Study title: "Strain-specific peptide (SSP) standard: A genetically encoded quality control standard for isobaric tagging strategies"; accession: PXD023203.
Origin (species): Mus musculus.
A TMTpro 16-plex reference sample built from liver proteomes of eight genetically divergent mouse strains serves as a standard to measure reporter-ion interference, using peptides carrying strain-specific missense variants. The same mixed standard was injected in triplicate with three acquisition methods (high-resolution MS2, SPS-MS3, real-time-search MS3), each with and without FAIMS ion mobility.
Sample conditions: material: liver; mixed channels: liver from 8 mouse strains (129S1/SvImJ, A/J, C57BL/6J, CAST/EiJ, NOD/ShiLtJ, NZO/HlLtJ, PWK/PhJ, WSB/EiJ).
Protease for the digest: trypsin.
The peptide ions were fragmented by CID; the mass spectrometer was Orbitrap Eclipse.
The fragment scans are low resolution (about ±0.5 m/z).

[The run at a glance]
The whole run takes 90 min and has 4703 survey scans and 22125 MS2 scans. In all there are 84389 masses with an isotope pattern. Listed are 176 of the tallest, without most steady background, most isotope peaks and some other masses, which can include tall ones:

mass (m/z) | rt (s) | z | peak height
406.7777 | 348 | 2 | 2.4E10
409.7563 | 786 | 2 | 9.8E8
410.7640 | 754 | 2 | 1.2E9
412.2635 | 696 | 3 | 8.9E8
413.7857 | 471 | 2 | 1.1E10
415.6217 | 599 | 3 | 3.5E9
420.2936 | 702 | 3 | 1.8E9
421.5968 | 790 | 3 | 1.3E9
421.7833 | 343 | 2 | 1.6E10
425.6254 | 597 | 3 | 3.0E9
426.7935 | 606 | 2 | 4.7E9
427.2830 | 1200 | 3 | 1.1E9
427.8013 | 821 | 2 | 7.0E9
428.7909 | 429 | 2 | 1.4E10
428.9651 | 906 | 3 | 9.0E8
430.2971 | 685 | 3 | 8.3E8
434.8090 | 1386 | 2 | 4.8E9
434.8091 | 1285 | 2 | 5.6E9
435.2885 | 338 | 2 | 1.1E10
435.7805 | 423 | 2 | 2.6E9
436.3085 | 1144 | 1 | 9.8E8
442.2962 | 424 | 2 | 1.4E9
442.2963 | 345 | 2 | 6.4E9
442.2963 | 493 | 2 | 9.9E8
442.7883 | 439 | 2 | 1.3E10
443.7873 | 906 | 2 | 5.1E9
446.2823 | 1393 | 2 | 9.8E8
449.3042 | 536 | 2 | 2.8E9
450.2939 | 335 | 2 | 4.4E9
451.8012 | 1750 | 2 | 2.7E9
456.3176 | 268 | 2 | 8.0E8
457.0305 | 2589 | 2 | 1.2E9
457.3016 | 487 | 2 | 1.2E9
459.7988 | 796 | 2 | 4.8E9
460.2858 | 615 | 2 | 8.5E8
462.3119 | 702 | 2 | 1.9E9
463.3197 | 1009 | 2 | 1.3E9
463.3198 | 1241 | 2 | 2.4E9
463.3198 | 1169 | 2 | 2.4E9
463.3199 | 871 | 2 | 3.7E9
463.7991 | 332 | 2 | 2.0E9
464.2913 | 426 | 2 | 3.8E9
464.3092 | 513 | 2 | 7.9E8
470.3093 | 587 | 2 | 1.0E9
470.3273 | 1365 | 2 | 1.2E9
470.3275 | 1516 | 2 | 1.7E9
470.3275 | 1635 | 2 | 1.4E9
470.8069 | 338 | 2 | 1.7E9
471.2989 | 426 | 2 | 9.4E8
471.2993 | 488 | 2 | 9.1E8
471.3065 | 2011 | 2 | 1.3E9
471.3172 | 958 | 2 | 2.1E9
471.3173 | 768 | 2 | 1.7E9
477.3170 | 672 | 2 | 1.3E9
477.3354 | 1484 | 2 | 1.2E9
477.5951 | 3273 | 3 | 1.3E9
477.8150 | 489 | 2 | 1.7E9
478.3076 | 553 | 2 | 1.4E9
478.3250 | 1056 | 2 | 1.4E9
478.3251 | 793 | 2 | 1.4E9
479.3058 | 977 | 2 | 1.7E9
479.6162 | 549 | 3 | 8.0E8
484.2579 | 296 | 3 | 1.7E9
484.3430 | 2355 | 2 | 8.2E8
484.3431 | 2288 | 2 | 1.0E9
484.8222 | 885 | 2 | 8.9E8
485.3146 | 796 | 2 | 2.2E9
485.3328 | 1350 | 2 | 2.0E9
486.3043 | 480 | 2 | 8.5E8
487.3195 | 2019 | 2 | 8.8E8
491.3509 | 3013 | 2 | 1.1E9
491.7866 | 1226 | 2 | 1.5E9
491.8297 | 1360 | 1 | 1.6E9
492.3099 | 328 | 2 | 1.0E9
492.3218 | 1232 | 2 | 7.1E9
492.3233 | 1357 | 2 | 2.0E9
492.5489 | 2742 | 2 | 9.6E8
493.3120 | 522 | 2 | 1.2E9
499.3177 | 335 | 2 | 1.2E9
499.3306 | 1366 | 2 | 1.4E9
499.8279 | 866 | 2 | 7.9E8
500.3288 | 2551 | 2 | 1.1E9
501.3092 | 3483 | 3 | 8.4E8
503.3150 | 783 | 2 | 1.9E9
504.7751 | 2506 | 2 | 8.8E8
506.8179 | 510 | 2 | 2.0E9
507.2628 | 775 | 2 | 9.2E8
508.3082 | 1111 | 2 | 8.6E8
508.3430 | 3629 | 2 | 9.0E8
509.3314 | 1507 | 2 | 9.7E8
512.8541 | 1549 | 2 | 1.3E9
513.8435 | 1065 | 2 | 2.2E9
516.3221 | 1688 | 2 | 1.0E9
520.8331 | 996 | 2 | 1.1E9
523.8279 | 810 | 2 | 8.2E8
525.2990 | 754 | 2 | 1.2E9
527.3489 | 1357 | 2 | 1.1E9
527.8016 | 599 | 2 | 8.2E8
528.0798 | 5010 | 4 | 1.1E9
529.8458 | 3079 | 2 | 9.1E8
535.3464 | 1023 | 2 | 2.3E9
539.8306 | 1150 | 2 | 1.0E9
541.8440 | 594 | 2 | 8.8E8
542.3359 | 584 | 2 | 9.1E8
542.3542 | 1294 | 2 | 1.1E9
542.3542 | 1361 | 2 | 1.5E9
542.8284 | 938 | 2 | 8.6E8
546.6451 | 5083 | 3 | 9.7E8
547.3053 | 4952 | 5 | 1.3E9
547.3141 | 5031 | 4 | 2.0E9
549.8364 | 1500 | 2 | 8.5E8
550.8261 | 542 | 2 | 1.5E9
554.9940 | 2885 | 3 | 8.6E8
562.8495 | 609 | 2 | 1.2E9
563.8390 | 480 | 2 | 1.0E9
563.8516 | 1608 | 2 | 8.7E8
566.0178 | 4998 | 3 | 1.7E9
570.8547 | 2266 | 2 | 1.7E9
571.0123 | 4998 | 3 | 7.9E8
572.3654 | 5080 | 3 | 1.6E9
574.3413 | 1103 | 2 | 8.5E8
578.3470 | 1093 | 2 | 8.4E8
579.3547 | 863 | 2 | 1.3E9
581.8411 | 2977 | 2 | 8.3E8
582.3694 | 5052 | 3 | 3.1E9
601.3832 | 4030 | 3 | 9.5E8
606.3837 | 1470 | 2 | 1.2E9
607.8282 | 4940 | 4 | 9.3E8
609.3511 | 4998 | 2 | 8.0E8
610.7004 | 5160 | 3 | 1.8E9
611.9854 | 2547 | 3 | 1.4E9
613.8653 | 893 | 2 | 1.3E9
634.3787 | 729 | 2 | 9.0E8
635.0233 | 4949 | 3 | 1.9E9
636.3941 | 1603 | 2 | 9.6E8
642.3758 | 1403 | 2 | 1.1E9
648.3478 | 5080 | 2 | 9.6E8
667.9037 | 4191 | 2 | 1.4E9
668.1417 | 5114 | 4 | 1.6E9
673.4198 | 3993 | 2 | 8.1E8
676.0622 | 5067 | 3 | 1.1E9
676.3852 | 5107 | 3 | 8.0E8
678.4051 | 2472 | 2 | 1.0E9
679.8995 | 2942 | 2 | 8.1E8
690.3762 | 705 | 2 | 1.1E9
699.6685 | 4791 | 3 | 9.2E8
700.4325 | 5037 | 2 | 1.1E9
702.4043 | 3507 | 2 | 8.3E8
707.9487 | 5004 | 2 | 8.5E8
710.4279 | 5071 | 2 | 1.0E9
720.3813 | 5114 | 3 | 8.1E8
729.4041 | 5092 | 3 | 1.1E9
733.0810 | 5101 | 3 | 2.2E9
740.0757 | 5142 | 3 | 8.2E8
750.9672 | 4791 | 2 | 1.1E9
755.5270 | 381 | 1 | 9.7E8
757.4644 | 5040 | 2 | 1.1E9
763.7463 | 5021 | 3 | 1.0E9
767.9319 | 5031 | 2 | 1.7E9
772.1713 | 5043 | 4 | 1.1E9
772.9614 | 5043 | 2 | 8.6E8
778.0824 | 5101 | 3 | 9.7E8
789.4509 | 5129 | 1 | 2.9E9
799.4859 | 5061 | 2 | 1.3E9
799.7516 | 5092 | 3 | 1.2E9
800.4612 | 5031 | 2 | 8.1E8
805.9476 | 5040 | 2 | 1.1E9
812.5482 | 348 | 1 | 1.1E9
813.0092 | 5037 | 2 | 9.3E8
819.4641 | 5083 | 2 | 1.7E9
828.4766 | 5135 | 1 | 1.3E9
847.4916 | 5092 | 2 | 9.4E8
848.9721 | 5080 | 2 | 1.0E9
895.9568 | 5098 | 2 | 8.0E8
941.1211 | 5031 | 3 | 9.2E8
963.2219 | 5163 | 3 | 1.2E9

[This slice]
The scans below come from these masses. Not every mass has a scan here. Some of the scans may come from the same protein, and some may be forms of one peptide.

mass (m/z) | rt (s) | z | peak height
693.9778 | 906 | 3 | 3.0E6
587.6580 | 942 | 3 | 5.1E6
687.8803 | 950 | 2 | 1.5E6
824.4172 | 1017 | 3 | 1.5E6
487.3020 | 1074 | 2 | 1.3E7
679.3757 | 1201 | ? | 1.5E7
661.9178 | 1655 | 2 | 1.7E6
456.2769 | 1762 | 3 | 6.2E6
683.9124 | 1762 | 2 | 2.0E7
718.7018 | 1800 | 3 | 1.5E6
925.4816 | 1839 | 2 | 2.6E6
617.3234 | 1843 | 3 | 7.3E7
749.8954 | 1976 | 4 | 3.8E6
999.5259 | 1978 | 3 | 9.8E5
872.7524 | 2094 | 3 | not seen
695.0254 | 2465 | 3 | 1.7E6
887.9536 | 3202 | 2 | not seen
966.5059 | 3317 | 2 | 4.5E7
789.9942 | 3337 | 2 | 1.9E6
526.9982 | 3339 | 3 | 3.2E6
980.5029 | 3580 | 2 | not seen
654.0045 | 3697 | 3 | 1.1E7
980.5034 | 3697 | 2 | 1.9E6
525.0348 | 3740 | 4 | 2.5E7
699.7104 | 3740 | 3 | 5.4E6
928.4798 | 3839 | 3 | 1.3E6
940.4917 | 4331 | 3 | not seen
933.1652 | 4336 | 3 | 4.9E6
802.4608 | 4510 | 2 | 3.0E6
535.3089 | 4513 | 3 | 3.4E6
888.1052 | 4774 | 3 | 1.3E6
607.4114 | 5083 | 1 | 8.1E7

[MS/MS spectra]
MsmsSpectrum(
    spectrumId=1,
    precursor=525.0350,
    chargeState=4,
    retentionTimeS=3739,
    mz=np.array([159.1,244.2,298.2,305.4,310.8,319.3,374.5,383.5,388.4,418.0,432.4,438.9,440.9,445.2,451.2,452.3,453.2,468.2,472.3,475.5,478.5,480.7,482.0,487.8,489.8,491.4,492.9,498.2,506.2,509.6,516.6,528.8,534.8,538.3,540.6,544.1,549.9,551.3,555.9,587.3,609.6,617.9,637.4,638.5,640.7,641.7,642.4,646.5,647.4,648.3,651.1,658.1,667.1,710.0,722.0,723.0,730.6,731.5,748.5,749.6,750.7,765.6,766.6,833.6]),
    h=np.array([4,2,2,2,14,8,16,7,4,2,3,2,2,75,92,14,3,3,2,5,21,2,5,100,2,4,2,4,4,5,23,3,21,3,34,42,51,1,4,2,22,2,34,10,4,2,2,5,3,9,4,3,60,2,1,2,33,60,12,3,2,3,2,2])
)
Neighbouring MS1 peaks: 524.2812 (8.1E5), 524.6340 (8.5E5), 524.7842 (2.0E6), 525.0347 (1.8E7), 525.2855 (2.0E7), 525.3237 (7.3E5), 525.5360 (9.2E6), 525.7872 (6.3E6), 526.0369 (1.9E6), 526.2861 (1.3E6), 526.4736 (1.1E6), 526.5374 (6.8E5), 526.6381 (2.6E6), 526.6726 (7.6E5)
Candidate peptides:
  [+304.2071]-YPIRDHMDQWK[+304.2071], very high, 99%
Fragment ions: immonium W at 159.1, y2^2 at 319.3, b8^3 at 445.2, y1 at 451.2, y1+i at 452.3, b1 at 468.2, b5^2 at 475.5, b9^3 at 487.8, b6-H2O^2 at 534.8, b6^2 or y10^3 at 544.1, b10^3 at 549.9, b7^2 at 609.6, y2 at 637.4, y2+i at 638.5, b8^2 at 667.1, b9^2 at 730.6, y3-NH3 at 748.5, y3-NH3+i at 749.6, y3 at 765.6, y3+i at 766.6

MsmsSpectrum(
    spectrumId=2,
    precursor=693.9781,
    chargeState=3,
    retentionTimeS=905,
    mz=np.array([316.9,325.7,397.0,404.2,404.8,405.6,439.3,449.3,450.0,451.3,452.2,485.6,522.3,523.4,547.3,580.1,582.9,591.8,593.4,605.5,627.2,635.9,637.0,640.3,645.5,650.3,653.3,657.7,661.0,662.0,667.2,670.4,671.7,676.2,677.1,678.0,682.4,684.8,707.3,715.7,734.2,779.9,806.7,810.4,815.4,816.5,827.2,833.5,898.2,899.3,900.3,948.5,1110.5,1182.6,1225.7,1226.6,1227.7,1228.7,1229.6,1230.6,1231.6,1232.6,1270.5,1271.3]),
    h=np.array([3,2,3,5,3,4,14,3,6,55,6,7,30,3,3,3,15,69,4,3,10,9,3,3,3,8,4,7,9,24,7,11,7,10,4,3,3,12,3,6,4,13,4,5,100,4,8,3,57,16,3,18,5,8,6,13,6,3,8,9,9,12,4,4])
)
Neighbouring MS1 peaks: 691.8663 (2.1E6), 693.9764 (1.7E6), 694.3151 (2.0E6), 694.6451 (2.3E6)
Candidate peptides:
  [+304.2071]-DC[+57.0215]SC[+57.0215]APDC[+57.0215]C[+57.0215]QAK[+304.2071], very high, 99%
Fragment ions: y3^2 at 325.7, y1 at 451.3, y1+i at 452.2, y2 at 522.3, y2+i at 523.4, y7-H2O^2 at 582.9, y7^2 at 591.8, y8^2 at 627.2, b8^2 at 635.9, y3 at 650.3, b3 at 667.2, b10^2 at 779.9, y4 at 810.4, b11^2 at 815.4, b4 at 827.2, b5 at 898.2, b5+i at 899.3, b7 at 1110.5, y7 at 1182.6, b8 at 1270.5

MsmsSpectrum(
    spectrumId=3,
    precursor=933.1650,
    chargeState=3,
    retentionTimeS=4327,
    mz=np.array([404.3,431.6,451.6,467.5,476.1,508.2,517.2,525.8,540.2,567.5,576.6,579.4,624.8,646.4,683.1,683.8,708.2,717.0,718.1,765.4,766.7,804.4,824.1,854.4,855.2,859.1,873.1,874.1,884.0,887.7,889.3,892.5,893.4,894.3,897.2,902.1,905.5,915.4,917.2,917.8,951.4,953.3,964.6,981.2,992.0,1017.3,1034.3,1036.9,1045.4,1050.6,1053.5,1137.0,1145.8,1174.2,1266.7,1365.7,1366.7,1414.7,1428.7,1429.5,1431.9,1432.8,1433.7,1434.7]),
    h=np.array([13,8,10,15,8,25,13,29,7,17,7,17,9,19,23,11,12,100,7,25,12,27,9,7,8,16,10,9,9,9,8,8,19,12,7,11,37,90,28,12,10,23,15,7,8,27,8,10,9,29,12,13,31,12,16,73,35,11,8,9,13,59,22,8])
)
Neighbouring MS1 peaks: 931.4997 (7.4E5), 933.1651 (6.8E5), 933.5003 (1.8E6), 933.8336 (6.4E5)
Candidate peptides:
  [+304.2071]-SGASTATAVTDVPSGNLAGAGEAGK[+304.2071], very high, 99%
Fragment ions: y2 at 508.2, y3 at 579.4, b12^2 at 683.8, y13^2 at 717.0, y5 at 765.4, y14^2 or b14-H2O^2 at 766.7, b15^2 at 804.4, y15^2 at 824.1, y7 at 893.4, y7+i at 894.3, y17-H2O^2 or y17-NH3^2 at 915.4, b8 at 951.4, b18^2 at 953.3, y8 at 964.6, b20^2 at 1017.3, y20^2 or b21^2 at 1045.4, b9 at 1050.6, b23^2 at 1145.8, b24^2 at 1174.2, b11 at 1266.7, b12 at 1365.7, b12+i at 1366.7, y13-H2O at 1414.7, y13 at 1432.8, y13+i at 1433.7

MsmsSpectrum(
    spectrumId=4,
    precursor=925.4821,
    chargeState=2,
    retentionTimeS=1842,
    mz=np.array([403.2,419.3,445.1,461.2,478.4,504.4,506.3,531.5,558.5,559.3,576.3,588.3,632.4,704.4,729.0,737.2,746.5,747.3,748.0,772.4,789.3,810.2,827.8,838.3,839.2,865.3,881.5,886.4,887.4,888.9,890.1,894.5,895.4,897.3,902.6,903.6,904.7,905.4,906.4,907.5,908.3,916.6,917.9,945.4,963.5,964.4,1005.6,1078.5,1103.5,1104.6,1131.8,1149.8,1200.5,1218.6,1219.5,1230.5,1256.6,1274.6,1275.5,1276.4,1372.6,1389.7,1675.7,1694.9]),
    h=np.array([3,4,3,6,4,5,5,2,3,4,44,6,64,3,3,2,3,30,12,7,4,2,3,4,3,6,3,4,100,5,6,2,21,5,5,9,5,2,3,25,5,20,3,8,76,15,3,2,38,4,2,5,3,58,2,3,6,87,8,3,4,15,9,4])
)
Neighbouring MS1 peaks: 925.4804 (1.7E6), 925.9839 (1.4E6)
Candidate peptides:
  [+304.2071]-RDPVDTDDTATALR, very high, 99%
Fragment ions: b1 at 461.2, b2-NH3 at 559.3, b2 at 576.3, y6 at 632.4, y7 at 747.3, b4 at 772.4, b5 at 887.4, precursor-H2O^2 at 916.6, y9-H2O at 945.4, y9 at 963.5, y9+i at 964.4, y10 at 1078.5, b7 at 1103.5, b7+i at 1104.6, b8-H2O at 1200.5, b8 at 1218.6, b8+i at 1219.5, y12-H2O at 1256.6, y12 at 1274.6, y12+i at 1275.5, y13 at 1389.7, b13 at 1675.7

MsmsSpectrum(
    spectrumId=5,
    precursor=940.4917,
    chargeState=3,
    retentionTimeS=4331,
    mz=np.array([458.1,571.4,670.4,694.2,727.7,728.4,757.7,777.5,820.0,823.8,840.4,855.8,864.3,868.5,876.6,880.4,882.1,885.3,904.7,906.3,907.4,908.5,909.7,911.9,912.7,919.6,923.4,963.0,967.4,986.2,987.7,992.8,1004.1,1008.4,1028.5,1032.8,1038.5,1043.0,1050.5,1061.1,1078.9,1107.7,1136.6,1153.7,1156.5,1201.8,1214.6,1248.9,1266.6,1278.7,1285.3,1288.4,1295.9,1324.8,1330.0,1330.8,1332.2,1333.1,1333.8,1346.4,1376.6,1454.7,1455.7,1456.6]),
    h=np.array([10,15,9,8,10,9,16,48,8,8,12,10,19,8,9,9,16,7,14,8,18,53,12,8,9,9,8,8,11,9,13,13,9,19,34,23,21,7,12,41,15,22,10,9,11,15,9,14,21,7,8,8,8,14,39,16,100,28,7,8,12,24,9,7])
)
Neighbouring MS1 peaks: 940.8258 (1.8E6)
Candidate peptides: no peptide assigned

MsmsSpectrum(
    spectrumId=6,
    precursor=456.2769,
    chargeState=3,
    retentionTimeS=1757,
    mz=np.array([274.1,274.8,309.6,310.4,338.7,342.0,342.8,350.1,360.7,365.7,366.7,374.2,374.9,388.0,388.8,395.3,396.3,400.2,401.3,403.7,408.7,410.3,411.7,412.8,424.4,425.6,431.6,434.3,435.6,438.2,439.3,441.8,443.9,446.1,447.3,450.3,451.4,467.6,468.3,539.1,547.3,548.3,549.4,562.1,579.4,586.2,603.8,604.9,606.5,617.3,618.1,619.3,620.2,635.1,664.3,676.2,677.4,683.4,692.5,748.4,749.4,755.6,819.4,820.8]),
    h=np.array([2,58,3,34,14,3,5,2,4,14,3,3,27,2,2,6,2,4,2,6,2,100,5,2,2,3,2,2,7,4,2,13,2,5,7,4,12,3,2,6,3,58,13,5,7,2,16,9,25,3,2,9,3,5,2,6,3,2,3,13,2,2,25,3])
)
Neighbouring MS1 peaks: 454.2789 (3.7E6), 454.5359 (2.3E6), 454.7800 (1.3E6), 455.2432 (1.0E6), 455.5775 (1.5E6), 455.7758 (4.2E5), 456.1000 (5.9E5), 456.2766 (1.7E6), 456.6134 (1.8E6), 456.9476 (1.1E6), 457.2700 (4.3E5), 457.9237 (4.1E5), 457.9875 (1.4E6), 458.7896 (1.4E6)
Candidate peptides:
  [+304.2071]-DQSIAPK[+304.2071], very high, 98%
Fragment ions: y2^2 or b2^2 at 274.8, y3^2 at 310.4, b4-H2O^2 at 365.7, b4^2 at 374.9, b5^2 or y5^2 at 410.3, y1 at 451.4, y2 at 548.3, y2+i at 549.4, b3-H2O at 617.3, y3 at 619.3, y3+i at 620.2, b4 at 748.4, b4+i at 749.4, y5 or b5 at 819.4

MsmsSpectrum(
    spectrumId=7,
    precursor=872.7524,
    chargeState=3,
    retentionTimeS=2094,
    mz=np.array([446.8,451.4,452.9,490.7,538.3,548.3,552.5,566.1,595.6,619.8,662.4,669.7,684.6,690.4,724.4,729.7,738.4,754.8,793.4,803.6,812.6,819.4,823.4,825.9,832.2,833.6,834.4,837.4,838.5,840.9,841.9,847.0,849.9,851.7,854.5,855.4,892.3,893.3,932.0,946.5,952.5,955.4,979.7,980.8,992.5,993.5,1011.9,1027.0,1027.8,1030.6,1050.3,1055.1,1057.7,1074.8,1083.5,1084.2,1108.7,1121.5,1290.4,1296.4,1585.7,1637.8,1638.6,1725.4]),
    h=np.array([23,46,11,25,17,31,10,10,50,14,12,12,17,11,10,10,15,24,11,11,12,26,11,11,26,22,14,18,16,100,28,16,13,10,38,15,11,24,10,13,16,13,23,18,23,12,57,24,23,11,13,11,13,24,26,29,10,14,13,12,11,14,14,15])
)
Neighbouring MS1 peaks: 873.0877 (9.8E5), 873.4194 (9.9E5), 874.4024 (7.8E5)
Candidate peptides:
  [+304.2071]-EN[+0.9840]GTDAVQEEEESPAEGSK[+304.2071] with an M+1 precursor, high, 90%
Fragment ions: y6^2 at 446.8, y1 at 451.4, y2 at 538.3, y3 at 595.6, y9^2 at 619.8, y4 at 724.4, b11^2 at 754.8, y12^2 at 812.6, y6 at 892.3, b6 at 893.3, y15^2 at 955.4, y7 at 979.7, b7 at 992.5, b7+i at 993.5, b17-H2O^2 at 1030.6, y8 at 1108.7

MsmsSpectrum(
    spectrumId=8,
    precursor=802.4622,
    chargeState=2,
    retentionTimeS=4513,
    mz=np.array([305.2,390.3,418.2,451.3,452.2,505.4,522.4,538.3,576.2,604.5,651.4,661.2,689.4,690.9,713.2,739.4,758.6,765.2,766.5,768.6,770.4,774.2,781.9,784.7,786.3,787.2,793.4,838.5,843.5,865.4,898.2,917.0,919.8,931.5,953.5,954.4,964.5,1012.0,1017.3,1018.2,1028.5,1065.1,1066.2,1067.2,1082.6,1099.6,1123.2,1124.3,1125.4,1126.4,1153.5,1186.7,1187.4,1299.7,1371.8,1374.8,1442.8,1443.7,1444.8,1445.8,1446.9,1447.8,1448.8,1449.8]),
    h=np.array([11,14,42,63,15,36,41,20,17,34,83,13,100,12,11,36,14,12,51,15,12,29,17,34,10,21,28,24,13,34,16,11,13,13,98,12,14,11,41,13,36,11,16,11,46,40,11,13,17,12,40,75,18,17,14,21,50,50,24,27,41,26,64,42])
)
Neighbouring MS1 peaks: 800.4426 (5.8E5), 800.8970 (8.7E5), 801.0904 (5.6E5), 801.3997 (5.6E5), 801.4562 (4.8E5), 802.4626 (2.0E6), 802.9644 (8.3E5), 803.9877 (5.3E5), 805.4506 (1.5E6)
Candidate peptides:
  [+304.2071]-LSAYVDEAK[+304.2071], very high, 99%
Fragment ions: a1 at 390.3, b1 at 418.2, y1 at 451.3, y1+i at 452.2, b2 at 505.4, y2 at 522.4, b3 at 576.2, y3 at 651.4, b4 at 739.4, y4 at 766.5, precursor-H2O^2 at 793.4, b5 at 838.5, y5 at 865.4, b6 at 953.5, b6+i at 954.4, y6 at 1028.5, b7 at 1082.6, y7 at 1099.6, b8 at 1153.5, y8 at 1186.7

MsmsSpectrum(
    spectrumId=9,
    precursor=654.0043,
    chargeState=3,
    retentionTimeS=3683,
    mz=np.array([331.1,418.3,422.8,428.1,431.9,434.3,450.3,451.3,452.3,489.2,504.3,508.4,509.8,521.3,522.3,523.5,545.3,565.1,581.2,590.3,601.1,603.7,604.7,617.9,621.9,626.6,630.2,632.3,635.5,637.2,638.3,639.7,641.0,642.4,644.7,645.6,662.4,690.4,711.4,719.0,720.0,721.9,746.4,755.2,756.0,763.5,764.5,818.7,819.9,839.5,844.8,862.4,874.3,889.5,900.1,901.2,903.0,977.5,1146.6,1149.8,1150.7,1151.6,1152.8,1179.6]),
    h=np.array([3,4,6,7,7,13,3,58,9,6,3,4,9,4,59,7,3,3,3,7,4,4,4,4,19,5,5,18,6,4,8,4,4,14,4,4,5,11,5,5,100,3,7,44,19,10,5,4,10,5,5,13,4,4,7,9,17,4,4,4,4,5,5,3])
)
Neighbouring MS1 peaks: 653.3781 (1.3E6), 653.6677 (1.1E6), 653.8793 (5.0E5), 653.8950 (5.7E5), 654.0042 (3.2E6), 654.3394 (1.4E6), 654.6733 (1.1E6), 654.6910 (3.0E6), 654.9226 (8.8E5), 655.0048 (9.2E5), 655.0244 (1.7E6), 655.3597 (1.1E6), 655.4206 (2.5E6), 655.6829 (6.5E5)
Candidate peptides:
  [+304.2071]-EPMTVS[+27.9949]SDQMAK[+304.2071], high, 85%
  another sequence or form, very low, 15%
Fragment ions: b1 at 434.3, y1 at 451.3, y1+i at 452.3, b6^2 at 489.2, y2 at 522.3, y2+i at 523.5, b3 at 662.4, b10^2 at 720.0, b11^2 or y11-H2O^2 at 755.2, b4 or y4-H2O at 763.5, b5 at 862.4, b6 at 977.5

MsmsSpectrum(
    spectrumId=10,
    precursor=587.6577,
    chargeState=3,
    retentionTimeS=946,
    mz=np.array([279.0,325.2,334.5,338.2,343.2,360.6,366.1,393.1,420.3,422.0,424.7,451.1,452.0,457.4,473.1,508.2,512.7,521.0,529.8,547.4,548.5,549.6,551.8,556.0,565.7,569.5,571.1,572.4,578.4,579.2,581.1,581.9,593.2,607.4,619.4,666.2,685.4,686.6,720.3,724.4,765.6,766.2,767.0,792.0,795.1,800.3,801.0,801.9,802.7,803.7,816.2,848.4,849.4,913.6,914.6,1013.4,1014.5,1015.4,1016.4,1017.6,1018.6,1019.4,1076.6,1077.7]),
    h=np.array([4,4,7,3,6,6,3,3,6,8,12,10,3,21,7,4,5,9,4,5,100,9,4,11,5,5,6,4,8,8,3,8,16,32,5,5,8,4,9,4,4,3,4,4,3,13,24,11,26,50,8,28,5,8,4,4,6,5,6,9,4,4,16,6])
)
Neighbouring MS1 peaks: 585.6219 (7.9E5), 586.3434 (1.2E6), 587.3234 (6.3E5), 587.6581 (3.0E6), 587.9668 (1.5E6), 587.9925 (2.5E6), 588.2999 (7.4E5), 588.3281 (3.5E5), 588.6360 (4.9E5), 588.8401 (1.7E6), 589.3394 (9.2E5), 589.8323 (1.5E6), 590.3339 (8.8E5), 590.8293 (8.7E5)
Candidate peptides:
  [+304.2071]-SEAQQPMHPK[+304.2071], very high, 99%
Fragment ions: b5^2 at 424.7, y1 at 451.1, y1+i at 452.0, y5^2 or y9^3 at 457.4, b2 or y6^2 at 521.0, y2 at 548.5, y2+i at 549.6, b8^2 at 607.4, b4 at 720.3, y4 at 816.2, b5 at 848.4, b5+i at 849.4, y5 at 913.6, y5+i at 914.6, b7 at 1076.6, b7+i at 1077.7

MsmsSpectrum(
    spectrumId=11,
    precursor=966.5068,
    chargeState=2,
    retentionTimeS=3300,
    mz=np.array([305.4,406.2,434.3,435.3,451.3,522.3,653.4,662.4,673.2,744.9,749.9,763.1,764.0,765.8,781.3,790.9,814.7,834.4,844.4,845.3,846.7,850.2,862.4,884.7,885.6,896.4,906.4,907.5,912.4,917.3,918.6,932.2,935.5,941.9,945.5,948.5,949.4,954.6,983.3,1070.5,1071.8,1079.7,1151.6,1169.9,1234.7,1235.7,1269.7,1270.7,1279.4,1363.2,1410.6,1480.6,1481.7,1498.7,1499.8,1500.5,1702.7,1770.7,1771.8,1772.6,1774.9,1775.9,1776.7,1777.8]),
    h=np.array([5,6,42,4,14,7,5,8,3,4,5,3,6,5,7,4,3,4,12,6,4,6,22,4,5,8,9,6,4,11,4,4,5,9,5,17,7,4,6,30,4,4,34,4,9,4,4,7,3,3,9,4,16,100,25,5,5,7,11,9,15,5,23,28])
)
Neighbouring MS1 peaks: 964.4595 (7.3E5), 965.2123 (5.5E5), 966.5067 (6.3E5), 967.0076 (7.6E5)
Relative to scan 9, the neutral mass is about 27.99 Da lighter. Recurring here: that scan's b1, b3, b5, y1 and y2.
Candidate peptides:
  [+304.2071]-EPMTVSSDQMAK[+304.2071], very high, 99%
Fragment ions: a1 at 406.2, b1 at 434.3, b1+i at 435.3, y1 at 451.3, y2 at 522.3, y3 at 653.4, b3 at 662.4, y11^2 at 749.9, y4 at 781.3, a5 at 834.4, b5-H2O at 844.4, b5-H2O+i at 845.3, b5 at 862.4, y5 at 896.4, y7 at 1070.5, b8 at 1151.6, y9 at 1270.7, b10 at 1410.6, b11 at 1481.7, y11 at 1498.7, y11+i at 1499.8

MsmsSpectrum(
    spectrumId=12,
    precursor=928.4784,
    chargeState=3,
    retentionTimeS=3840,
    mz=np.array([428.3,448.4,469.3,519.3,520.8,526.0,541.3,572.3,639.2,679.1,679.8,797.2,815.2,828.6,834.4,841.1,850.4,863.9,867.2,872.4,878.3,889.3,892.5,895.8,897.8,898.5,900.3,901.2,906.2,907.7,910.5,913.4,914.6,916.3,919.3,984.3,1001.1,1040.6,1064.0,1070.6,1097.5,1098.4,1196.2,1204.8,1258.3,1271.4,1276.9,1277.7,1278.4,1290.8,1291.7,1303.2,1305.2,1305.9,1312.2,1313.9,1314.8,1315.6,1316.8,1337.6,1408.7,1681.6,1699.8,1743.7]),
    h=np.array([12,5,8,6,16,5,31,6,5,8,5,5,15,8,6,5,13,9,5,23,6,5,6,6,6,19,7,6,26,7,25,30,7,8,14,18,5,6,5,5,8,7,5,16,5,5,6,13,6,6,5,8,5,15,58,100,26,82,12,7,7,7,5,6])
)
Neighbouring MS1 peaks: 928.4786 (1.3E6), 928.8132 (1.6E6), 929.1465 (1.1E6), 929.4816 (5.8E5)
Candidate peptides: unidentified

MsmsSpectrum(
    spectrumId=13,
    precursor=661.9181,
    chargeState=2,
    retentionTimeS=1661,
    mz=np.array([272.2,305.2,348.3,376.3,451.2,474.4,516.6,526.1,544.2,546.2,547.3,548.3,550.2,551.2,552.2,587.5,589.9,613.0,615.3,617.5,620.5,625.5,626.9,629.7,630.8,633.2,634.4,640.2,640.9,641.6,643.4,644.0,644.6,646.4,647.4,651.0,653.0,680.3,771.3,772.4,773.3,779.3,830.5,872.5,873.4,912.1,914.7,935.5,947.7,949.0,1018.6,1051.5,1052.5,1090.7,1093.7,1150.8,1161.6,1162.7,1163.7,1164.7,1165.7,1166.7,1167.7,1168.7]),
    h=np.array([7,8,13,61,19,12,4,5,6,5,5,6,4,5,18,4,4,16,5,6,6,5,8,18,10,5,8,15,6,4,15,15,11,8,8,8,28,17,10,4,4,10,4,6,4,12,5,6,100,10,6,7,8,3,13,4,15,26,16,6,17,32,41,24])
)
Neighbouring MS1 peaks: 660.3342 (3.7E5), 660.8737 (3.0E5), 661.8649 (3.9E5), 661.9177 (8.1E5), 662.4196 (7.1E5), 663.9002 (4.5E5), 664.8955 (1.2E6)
Candidate peptides:
  [+304.2071]-APAVQTK[+304.2071], high, 95%
Fragment ions: a1 at 348.3, b1 at 376.3, y1 at 451.2, y6^2 at 474.4, b3 at 544.2, y2 at 552.2, a4 at 615.3, b4 at 643.4, precursor-H2O^2 at 653.0, y3 at 680.3, b5 at 771.3, b5+i at 772.4, y4 at 779.3, b6 at 872.5, b6+i at 873.4, y6 at 947.7

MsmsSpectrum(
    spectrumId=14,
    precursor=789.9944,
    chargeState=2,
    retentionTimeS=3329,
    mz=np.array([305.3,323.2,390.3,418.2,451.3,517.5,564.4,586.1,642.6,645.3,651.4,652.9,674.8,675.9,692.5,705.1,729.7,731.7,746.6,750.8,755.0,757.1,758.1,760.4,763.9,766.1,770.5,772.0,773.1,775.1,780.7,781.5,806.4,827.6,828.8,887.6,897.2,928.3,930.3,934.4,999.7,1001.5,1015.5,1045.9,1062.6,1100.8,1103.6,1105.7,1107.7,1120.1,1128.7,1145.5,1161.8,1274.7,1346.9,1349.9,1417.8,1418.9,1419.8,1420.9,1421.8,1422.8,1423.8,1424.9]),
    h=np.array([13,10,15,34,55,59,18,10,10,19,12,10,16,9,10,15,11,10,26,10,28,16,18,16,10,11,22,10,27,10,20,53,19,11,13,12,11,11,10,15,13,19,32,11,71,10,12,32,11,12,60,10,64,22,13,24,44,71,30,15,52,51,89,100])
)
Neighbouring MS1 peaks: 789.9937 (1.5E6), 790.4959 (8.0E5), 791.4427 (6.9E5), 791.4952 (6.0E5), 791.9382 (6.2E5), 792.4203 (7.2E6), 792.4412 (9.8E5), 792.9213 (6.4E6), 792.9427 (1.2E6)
Candidate peptides:
  [+304.2071]-LVQQNQLK[+304.2071], very high, 99%
Fragment ions: a1 at 390.3, b1 at 418.2, y1 at 451.3, b2 at 517.5, y2 at 564.4, b3 at 645.3, y3 at 692.5, y4 at 806.4, b5 at 887.6, y5 at 934.4, b6 at 1015.5, y6 at 1062.6, b7 at 1128.7, y7 at 1161.8

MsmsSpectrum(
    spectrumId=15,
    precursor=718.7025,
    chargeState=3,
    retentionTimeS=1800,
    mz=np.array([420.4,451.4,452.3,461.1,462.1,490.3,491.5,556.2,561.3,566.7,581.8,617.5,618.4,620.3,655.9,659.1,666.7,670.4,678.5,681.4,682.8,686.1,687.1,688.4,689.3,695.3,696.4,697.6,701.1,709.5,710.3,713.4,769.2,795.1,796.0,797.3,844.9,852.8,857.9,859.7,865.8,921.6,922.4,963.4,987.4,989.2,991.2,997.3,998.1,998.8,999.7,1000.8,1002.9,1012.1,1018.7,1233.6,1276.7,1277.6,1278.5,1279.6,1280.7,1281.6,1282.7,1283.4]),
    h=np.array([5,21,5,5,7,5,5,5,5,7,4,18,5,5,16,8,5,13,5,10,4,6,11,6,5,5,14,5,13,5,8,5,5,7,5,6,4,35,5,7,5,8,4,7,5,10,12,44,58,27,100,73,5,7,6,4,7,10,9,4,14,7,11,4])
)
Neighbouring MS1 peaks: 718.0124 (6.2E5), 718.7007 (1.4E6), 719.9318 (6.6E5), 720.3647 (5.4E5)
Candidate peptides: unassigned

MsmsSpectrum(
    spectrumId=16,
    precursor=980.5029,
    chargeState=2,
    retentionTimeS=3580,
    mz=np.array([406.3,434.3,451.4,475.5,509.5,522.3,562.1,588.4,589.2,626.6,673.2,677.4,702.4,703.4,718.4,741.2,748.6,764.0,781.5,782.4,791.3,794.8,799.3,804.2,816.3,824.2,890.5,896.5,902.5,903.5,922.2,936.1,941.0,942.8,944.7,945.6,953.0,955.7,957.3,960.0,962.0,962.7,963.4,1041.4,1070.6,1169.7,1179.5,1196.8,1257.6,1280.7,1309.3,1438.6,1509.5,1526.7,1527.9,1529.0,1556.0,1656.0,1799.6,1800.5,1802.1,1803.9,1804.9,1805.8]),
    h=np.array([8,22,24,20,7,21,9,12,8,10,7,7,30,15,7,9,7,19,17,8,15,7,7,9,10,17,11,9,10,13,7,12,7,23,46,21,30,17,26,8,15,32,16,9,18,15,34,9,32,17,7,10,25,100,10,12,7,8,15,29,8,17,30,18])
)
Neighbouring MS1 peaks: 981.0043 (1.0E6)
The same neutral mass as scan 9, at another charge, but 2 min earlier. A modification may sit on another residue here, which would move the fragments between the two sites. Recurring here: scan 9's b1, y1 and y2.
Candidate peptides:
  [+304.2071]-EPMT[+27.9949]VSSDQMAK[+304.2071], high, 85%
  another sequence or form, very low, 15%
Fragment ions: a1 at 406.3, b1 at 434.3, y1 at 451.4, y2 at 522.3, y11^2 at 764.0, y4 at 781.5, y4+i at 782.4, b4 at 791.3, b5 at 890.5, y5 at 896.5, y7 at 1070.6, y8 at 1169.7, b8 at 1179.5, y9-H2O at 1280.7, b10 at 1438.6, b11 at 1509.5, y11 at 1526.7, y11+i at 1527.9

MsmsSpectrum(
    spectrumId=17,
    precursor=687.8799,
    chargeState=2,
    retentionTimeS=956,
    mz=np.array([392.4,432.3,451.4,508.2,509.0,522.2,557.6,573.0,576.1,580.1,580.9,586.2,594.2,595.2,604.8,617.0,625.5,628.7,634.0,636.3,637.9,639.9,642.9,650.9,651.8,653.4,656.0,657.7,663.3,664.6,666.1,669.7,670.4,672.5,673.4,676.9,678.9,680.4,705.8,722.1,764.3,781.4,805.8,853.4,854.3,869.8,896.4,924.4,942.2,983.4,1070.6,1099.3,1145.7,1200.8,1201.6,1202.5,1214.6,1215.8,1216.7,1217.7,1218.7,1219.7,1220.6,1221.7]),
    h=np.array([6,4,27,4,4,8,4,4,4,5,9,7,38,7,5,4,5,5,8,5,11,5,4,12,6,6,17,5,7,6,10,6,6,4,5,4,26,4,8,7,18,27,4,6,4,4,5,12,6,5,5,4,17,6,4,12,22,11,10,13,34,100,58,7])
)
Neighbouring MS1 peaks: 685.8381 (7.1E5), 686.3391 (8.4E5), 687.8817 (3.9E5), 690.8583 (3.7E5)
Compared with scan 11, the neutral mass is about 557.25 Da lighter. Recurring here: that scan's y2, y3 and y4. Shifted by that mass: scan 11's b8 to 594.2 (b3 here), b10 to 853.4 (b5 here), b11 to 924.4 (b6 here).
Candidate peptides:
  [+304.2071]-SSDQMAK[+304.2071], very high, 99%
Fragment ions: y2 at 522.2, b3 at 594.2, b3+i at 595.2, y3-NH3 at 636.3, y3 at 653.4, precursor-H2O^2 at 678.9, y4-NH3 at 764.3, y4 at 781.4, b5 at 853.4, b6 at 924.4, y6 at 983.4

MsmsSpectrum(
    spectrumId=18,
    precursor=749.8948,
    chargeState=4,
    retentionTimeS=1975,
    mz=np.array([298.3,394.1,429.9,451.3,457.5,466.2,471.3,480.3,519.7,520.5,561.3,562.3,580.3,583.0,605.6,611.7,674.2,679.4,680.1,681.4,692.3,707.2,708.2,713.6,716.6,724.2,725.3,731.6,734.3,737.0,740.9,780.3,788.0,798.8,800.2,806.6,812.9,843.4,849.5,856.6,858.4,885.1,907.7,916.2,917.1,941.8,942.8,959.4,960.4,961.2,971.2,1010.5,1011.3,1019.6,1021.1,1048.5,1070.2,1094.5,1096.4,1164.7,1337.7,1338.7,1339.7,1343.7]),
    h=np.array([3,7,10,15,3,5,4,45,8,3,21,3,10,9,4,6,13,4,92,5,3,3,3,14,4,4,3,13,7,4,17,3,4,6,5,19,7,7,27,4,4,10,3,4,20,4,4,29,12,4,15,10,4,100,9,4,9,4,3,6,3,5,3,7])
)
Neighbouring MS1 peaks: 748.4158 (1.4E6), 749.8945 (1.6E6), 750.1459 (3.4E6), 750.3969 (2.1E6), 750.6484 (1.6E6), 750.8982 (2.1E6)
Candidate peptides:
  [+304.2071]-GAQPEATPGDGDK[+304.2071]PEETQEK[+304.2071], very high, 99%
Fragment ions: b6^2 at 429.9, y1 at 451.3, b7^2 at 480.3, b3 at 561.3, y2 at 580.3, y7^2 at 583.0, y13-H2O^3 at 674.2, y13^3 at 680.1, y9^2 at 856.6, b6 at 858.4, y10^2 at 885.1, b13^2 at 917.1, b7 at 959.4, b7+i at 960.4, y12^2 at 971.2, y13-H2O^2 at 1010.5, y13^2 at 1019.6, b15-H2O^2 at 1021.1, y14^2 at 1070.2, b16^2 at 1094.5, y7 at 1164.7

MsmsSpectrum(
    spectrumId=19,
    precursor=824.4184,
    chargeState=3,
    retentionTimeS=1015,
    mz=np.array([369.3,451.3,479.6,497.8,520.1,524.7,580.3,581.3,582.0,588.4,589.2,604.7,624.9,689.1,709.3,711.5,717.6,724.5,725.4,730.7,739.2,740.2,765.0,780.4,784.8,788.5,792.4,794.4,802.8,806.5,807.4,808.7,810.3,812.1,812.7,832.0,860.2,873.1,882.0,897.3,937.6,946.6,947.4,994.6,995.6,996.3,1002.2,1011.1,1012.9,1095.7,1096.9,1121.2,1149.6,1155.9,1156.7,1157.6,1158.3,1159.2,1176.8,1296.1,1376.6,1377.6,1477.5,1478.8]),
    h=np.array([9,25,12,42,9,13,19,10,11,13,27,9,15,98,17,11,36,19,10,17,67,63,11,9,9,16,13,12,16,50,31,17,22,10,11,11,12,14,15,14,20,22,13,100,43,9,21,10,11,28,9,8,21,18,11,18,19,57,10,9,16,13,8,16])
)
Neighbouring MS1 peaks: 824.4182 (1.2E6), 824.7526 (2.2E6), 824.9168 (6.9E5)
Candidate peptides:
  [+304.2071]-REQEAEEAETPSTEEK[+304.2071], very high, 99%
Fragment ions: y1 at 451.3, y6^2 at 497.8, y2 at 580.3, y2+i at 581.3, b9^2 at 689.1, y3 at 709.3, b10^2 at 739.2, y4-H2O at 792.4, y4 at 810.3, b13-H2O^2 at 873.1, b13^2 at 882.0, y5 at 897.3, b14-H2O^2 at 937.6, b14^2 at 946.6, y6 at 994.6, y6+i at 995.6, b15^2 at 1011.1, y7 at 1095.7, b9 at 1376.6, b9+i at 1377.6, b10 at 1477.5

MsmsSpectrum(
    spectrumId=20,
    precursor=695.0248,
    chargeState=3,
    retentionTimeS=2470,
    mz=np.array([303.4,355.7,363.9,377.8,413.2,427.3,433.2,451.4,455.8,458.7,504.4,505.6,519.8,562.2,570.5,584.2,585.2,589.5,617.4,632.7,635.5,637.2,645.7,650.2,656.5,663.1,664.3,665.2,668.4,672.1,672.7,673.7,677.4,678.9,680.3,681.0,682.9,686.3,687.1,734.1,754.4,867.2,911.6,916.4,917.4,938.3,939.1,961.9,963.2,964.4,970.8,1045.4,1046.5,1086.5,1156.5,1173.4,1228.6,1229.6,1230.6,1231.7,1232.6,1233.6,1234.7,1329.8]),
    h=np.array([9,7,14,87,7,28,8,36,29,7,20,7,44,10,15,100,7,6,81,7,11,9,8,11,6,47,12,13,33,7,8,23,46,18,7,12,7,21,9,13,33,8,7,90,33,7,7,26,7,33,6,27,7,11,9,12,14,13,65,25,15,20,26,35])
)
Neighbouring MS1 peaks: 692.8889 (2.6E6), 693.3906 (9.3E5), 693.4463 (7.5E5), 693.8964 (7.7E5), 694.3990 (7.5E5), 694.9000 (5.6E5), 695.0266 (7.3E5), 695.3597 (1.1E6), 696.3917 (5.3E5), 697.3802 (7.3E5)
Candidate peptides:
  [+304.2071]-QAIHVGQEPEQWNSR, very high, 99%
Fragment ions: b4^2 at 377.8, b5^2 at 427.3, b1 at 433.2, b6^2 at 455.8, y7^2 at 458.7, b2 at 504.4, b7^2 at 519.8, y4 at 562.2, b8^2 at 584.2, a3 at 589.5, b3 at 617.4, b9^2 at 632.7, y11-H2O^2 at 656.5, y11^2 at 665.2, y12^2 at 734.1, b4 at 754.4, b13^2 at 911.6, y7 at 916.4, y7+i at 917.4, y8 at 1045.4, y8+i at 1046.5, y9 at 1173.4, y10 at 1230.6, y10+i at 1231.7, y11 at 1329.8

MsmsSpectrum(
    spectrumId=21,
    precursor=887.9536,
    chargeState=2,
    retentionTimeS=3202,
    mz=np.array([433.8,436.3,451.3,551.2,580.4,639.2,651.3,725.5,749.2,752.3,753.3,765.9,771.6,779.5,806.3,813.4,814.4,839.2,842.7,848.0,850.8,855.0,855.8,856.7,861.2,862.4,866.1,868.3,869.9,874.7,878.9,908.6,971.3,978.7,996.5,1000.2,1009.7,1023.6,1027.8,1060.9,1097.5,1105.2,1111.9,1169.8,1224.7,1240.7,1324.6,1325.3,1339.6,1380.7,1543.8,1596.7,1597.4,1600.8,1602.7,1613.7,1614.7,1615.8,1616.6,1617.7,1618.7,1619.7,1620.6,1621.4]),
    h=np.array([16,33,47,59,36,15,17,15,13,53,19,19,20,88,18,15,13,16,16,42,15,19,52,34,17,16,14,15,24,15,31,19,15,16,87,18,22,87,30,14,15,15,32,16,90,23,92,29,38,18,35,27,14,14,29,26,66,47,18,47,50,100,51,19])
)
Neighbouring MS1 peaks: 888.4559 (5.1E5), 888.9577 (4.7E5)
Candidate peptides:
  [+304.2071]-MDIDEDTAEK[+304.2071], very high, 99%
Fragment ions: b1 at 436.3, y1 at 451.3, b2 at 551.2, y2 at 580.4, y3 at 651.3, y4 at 752.3, y4+i at 753.3, b4 at 779.5, precursor-H2O^2 at 878.9, b5 at 908.6, y6 at 996.5, b6 at 1023.6, y7 at 1111.9, y8 at 1224.7, b9 at 1324.6, y9 at 1339.6

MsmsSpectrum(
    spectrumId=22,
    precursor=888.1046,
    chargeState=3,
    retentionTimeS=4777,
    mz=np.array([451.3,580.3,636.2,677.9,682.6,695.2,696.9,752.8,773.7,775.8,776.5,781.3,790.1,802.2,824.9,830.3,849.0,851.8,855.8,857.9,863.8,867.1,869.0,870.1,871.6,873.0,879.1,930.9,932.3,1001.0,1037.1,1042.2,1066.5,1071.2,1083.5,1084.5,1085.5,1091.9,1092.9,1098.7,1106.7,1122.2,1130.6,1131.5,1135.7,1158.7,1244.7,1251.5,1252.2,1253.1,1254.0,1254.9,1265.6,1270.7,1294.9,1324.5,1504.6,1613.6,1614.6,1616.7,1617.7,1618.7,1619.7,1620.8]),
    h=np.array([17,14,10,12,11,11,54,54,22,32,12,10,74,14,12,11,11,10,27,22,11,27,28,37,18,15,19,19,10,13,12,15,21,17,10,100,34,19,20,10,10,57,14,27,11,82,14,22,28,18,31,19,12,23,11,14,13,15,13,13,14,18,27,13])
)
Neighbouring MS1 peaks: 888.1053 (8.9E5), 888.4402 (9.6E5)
Candidate peptides:
  [+304.2071]-NGNPN[+0.9840]GEGLPHWPEYDEK[+304.2071], moderate, 80%
  [+304.2071]-N[+0.9840]GNPNGEGLPHWPEYDEK[+304.2071], very low, 15%
The fragments leave the site open.
Fragment ions for the first candidate: y1 at 451.3, b11^2 at 696.9, y9^2 at 752.8, b12^2 at 790.1, y13^2 at 930.9, y15^2 at 1037.1, b16^2 at 1042.2, y6 at 1084.5, y6+i at 1085.5, b17^2 at 1106.7, y17^2 at 1122.2, b9 at 1158.7, y7 at 1270.7, y9 at 1504.6

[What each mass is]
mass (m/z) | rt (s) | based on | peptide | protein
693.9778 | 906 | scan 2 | [+304.2071]-DC[+57.0215]SC[+57.0215]APDC[+57.0215]C[+57.0215]QAK[+304.2071] | Agxt2
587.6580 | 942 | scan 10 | [+304.2071]-SEAQQPMHPK[+304.2071] | Lima1
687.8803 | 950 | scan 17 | [+304.2071]-SSDQMAK[+304.2071] | Ca3
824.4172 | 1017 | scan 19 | [+304.2071]-REQEAEEAETPSTEEK[+304.2071] | Dcps
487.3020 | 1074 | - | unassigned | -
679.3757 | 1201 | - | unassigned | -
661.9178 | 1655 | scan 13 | [+304.2071]-APAVQTK[+304.2071] | Hadhb
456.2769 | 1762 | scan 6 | [+304.2071]-DQSIAPK[+304.2071] | Rpn2
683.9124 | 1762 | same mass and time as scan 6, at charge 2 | [+304.2071]-DQSIAPK[+304.2071] | Rpn2
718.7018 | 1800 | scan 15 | unassigned | -
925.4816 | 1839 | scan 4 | [+304.2071]-RDPVDTDDTATALR | Nudt7
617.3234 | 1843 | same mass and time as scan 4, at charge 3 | [+304.2071]-RDPVDTDDTATALR | Nudt7
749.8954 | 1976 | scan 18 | [+304.2071]-GAQPEATPGDGDK[+304.2071]PEETQEK[+304.2071] | Ganab
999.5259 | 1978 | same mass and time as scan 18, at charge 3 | [+304.2071]-GAQPEATPGDGDK[+304.2071]PEETQEK[+304.2071] | Ganab
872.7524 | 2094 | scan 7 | [+304.2071]-EN[+0.9840]GTDAVQEEEESPAEGSK[+304.2071] with an M+1 precursor | Hyou1
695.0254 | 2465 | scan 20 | [+304.2071]-QAIHVGQEPEQWNSR | Cth
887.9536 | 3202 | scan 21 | [+304.2071]-MDIDEDTAEK[+304.2071] | Hsd17b7
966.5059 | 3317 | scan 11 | [+304.2071]-EPMTVSSDQMAK[+304.2071] | Ca3
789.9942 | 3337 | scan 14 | [+304.2071]-LVQQNQLK[+304.2071] | Mocs1
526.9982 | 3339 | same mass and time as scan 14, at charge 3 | [+304.2071]-LVQQNQLK[+304.2071] | Mocs1
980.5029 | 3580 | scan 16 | [+304.2071]-EPMT[+27.9949]VSSDQMAK[+304.2071] | Ca3
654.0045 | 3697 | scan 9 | [+304.2071]-EPMTVS[+27.9949]SDQMAK[+304.2071] | Ca3
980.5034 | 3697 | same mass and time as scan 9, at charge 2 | [+304.2071]-EPMTVS[+27.9949]SDQMAK[+304.2071] | Ca3
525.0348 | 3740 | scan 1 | [+304.2071]-YPIRDHMDQWK[+304.2071] | Cyp27a1
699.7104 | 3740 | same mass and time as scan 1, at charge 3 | [+304.2071]-YPIRDHMDQWK[+304.2071] | Cyp27a1
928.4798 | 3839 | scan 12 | unassigned | -
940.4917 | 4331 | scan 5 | unassigned | -
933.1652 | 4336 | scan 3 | [+304.2071]-SGASTATAVTDVPSGNLAGAGEAGK[+304.2071] | Coro1b
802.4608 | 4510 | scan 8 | [+304.2071]-LSAYVDEAK[+304.2071] | A1cf
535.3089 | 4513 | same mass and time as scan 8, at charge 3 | [+304.2071]-LSAYVDEAK[+304.2071] | A1cf
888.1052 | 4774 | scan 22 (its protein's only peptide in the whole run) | [+304.2071]-NGNPN[+0.9840]GEGLPHWPEYDEK[+304.2071] (site uncertain) | Ces1b (rests on one peptide)
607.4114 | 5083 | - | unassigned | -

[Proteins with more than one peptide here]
- Scans 9, 11, 16 and 17: 2 peptides of Carbonic anhydrase 3 (Ca3, P16015). These scans cover residues 213-224 of its 260 residues.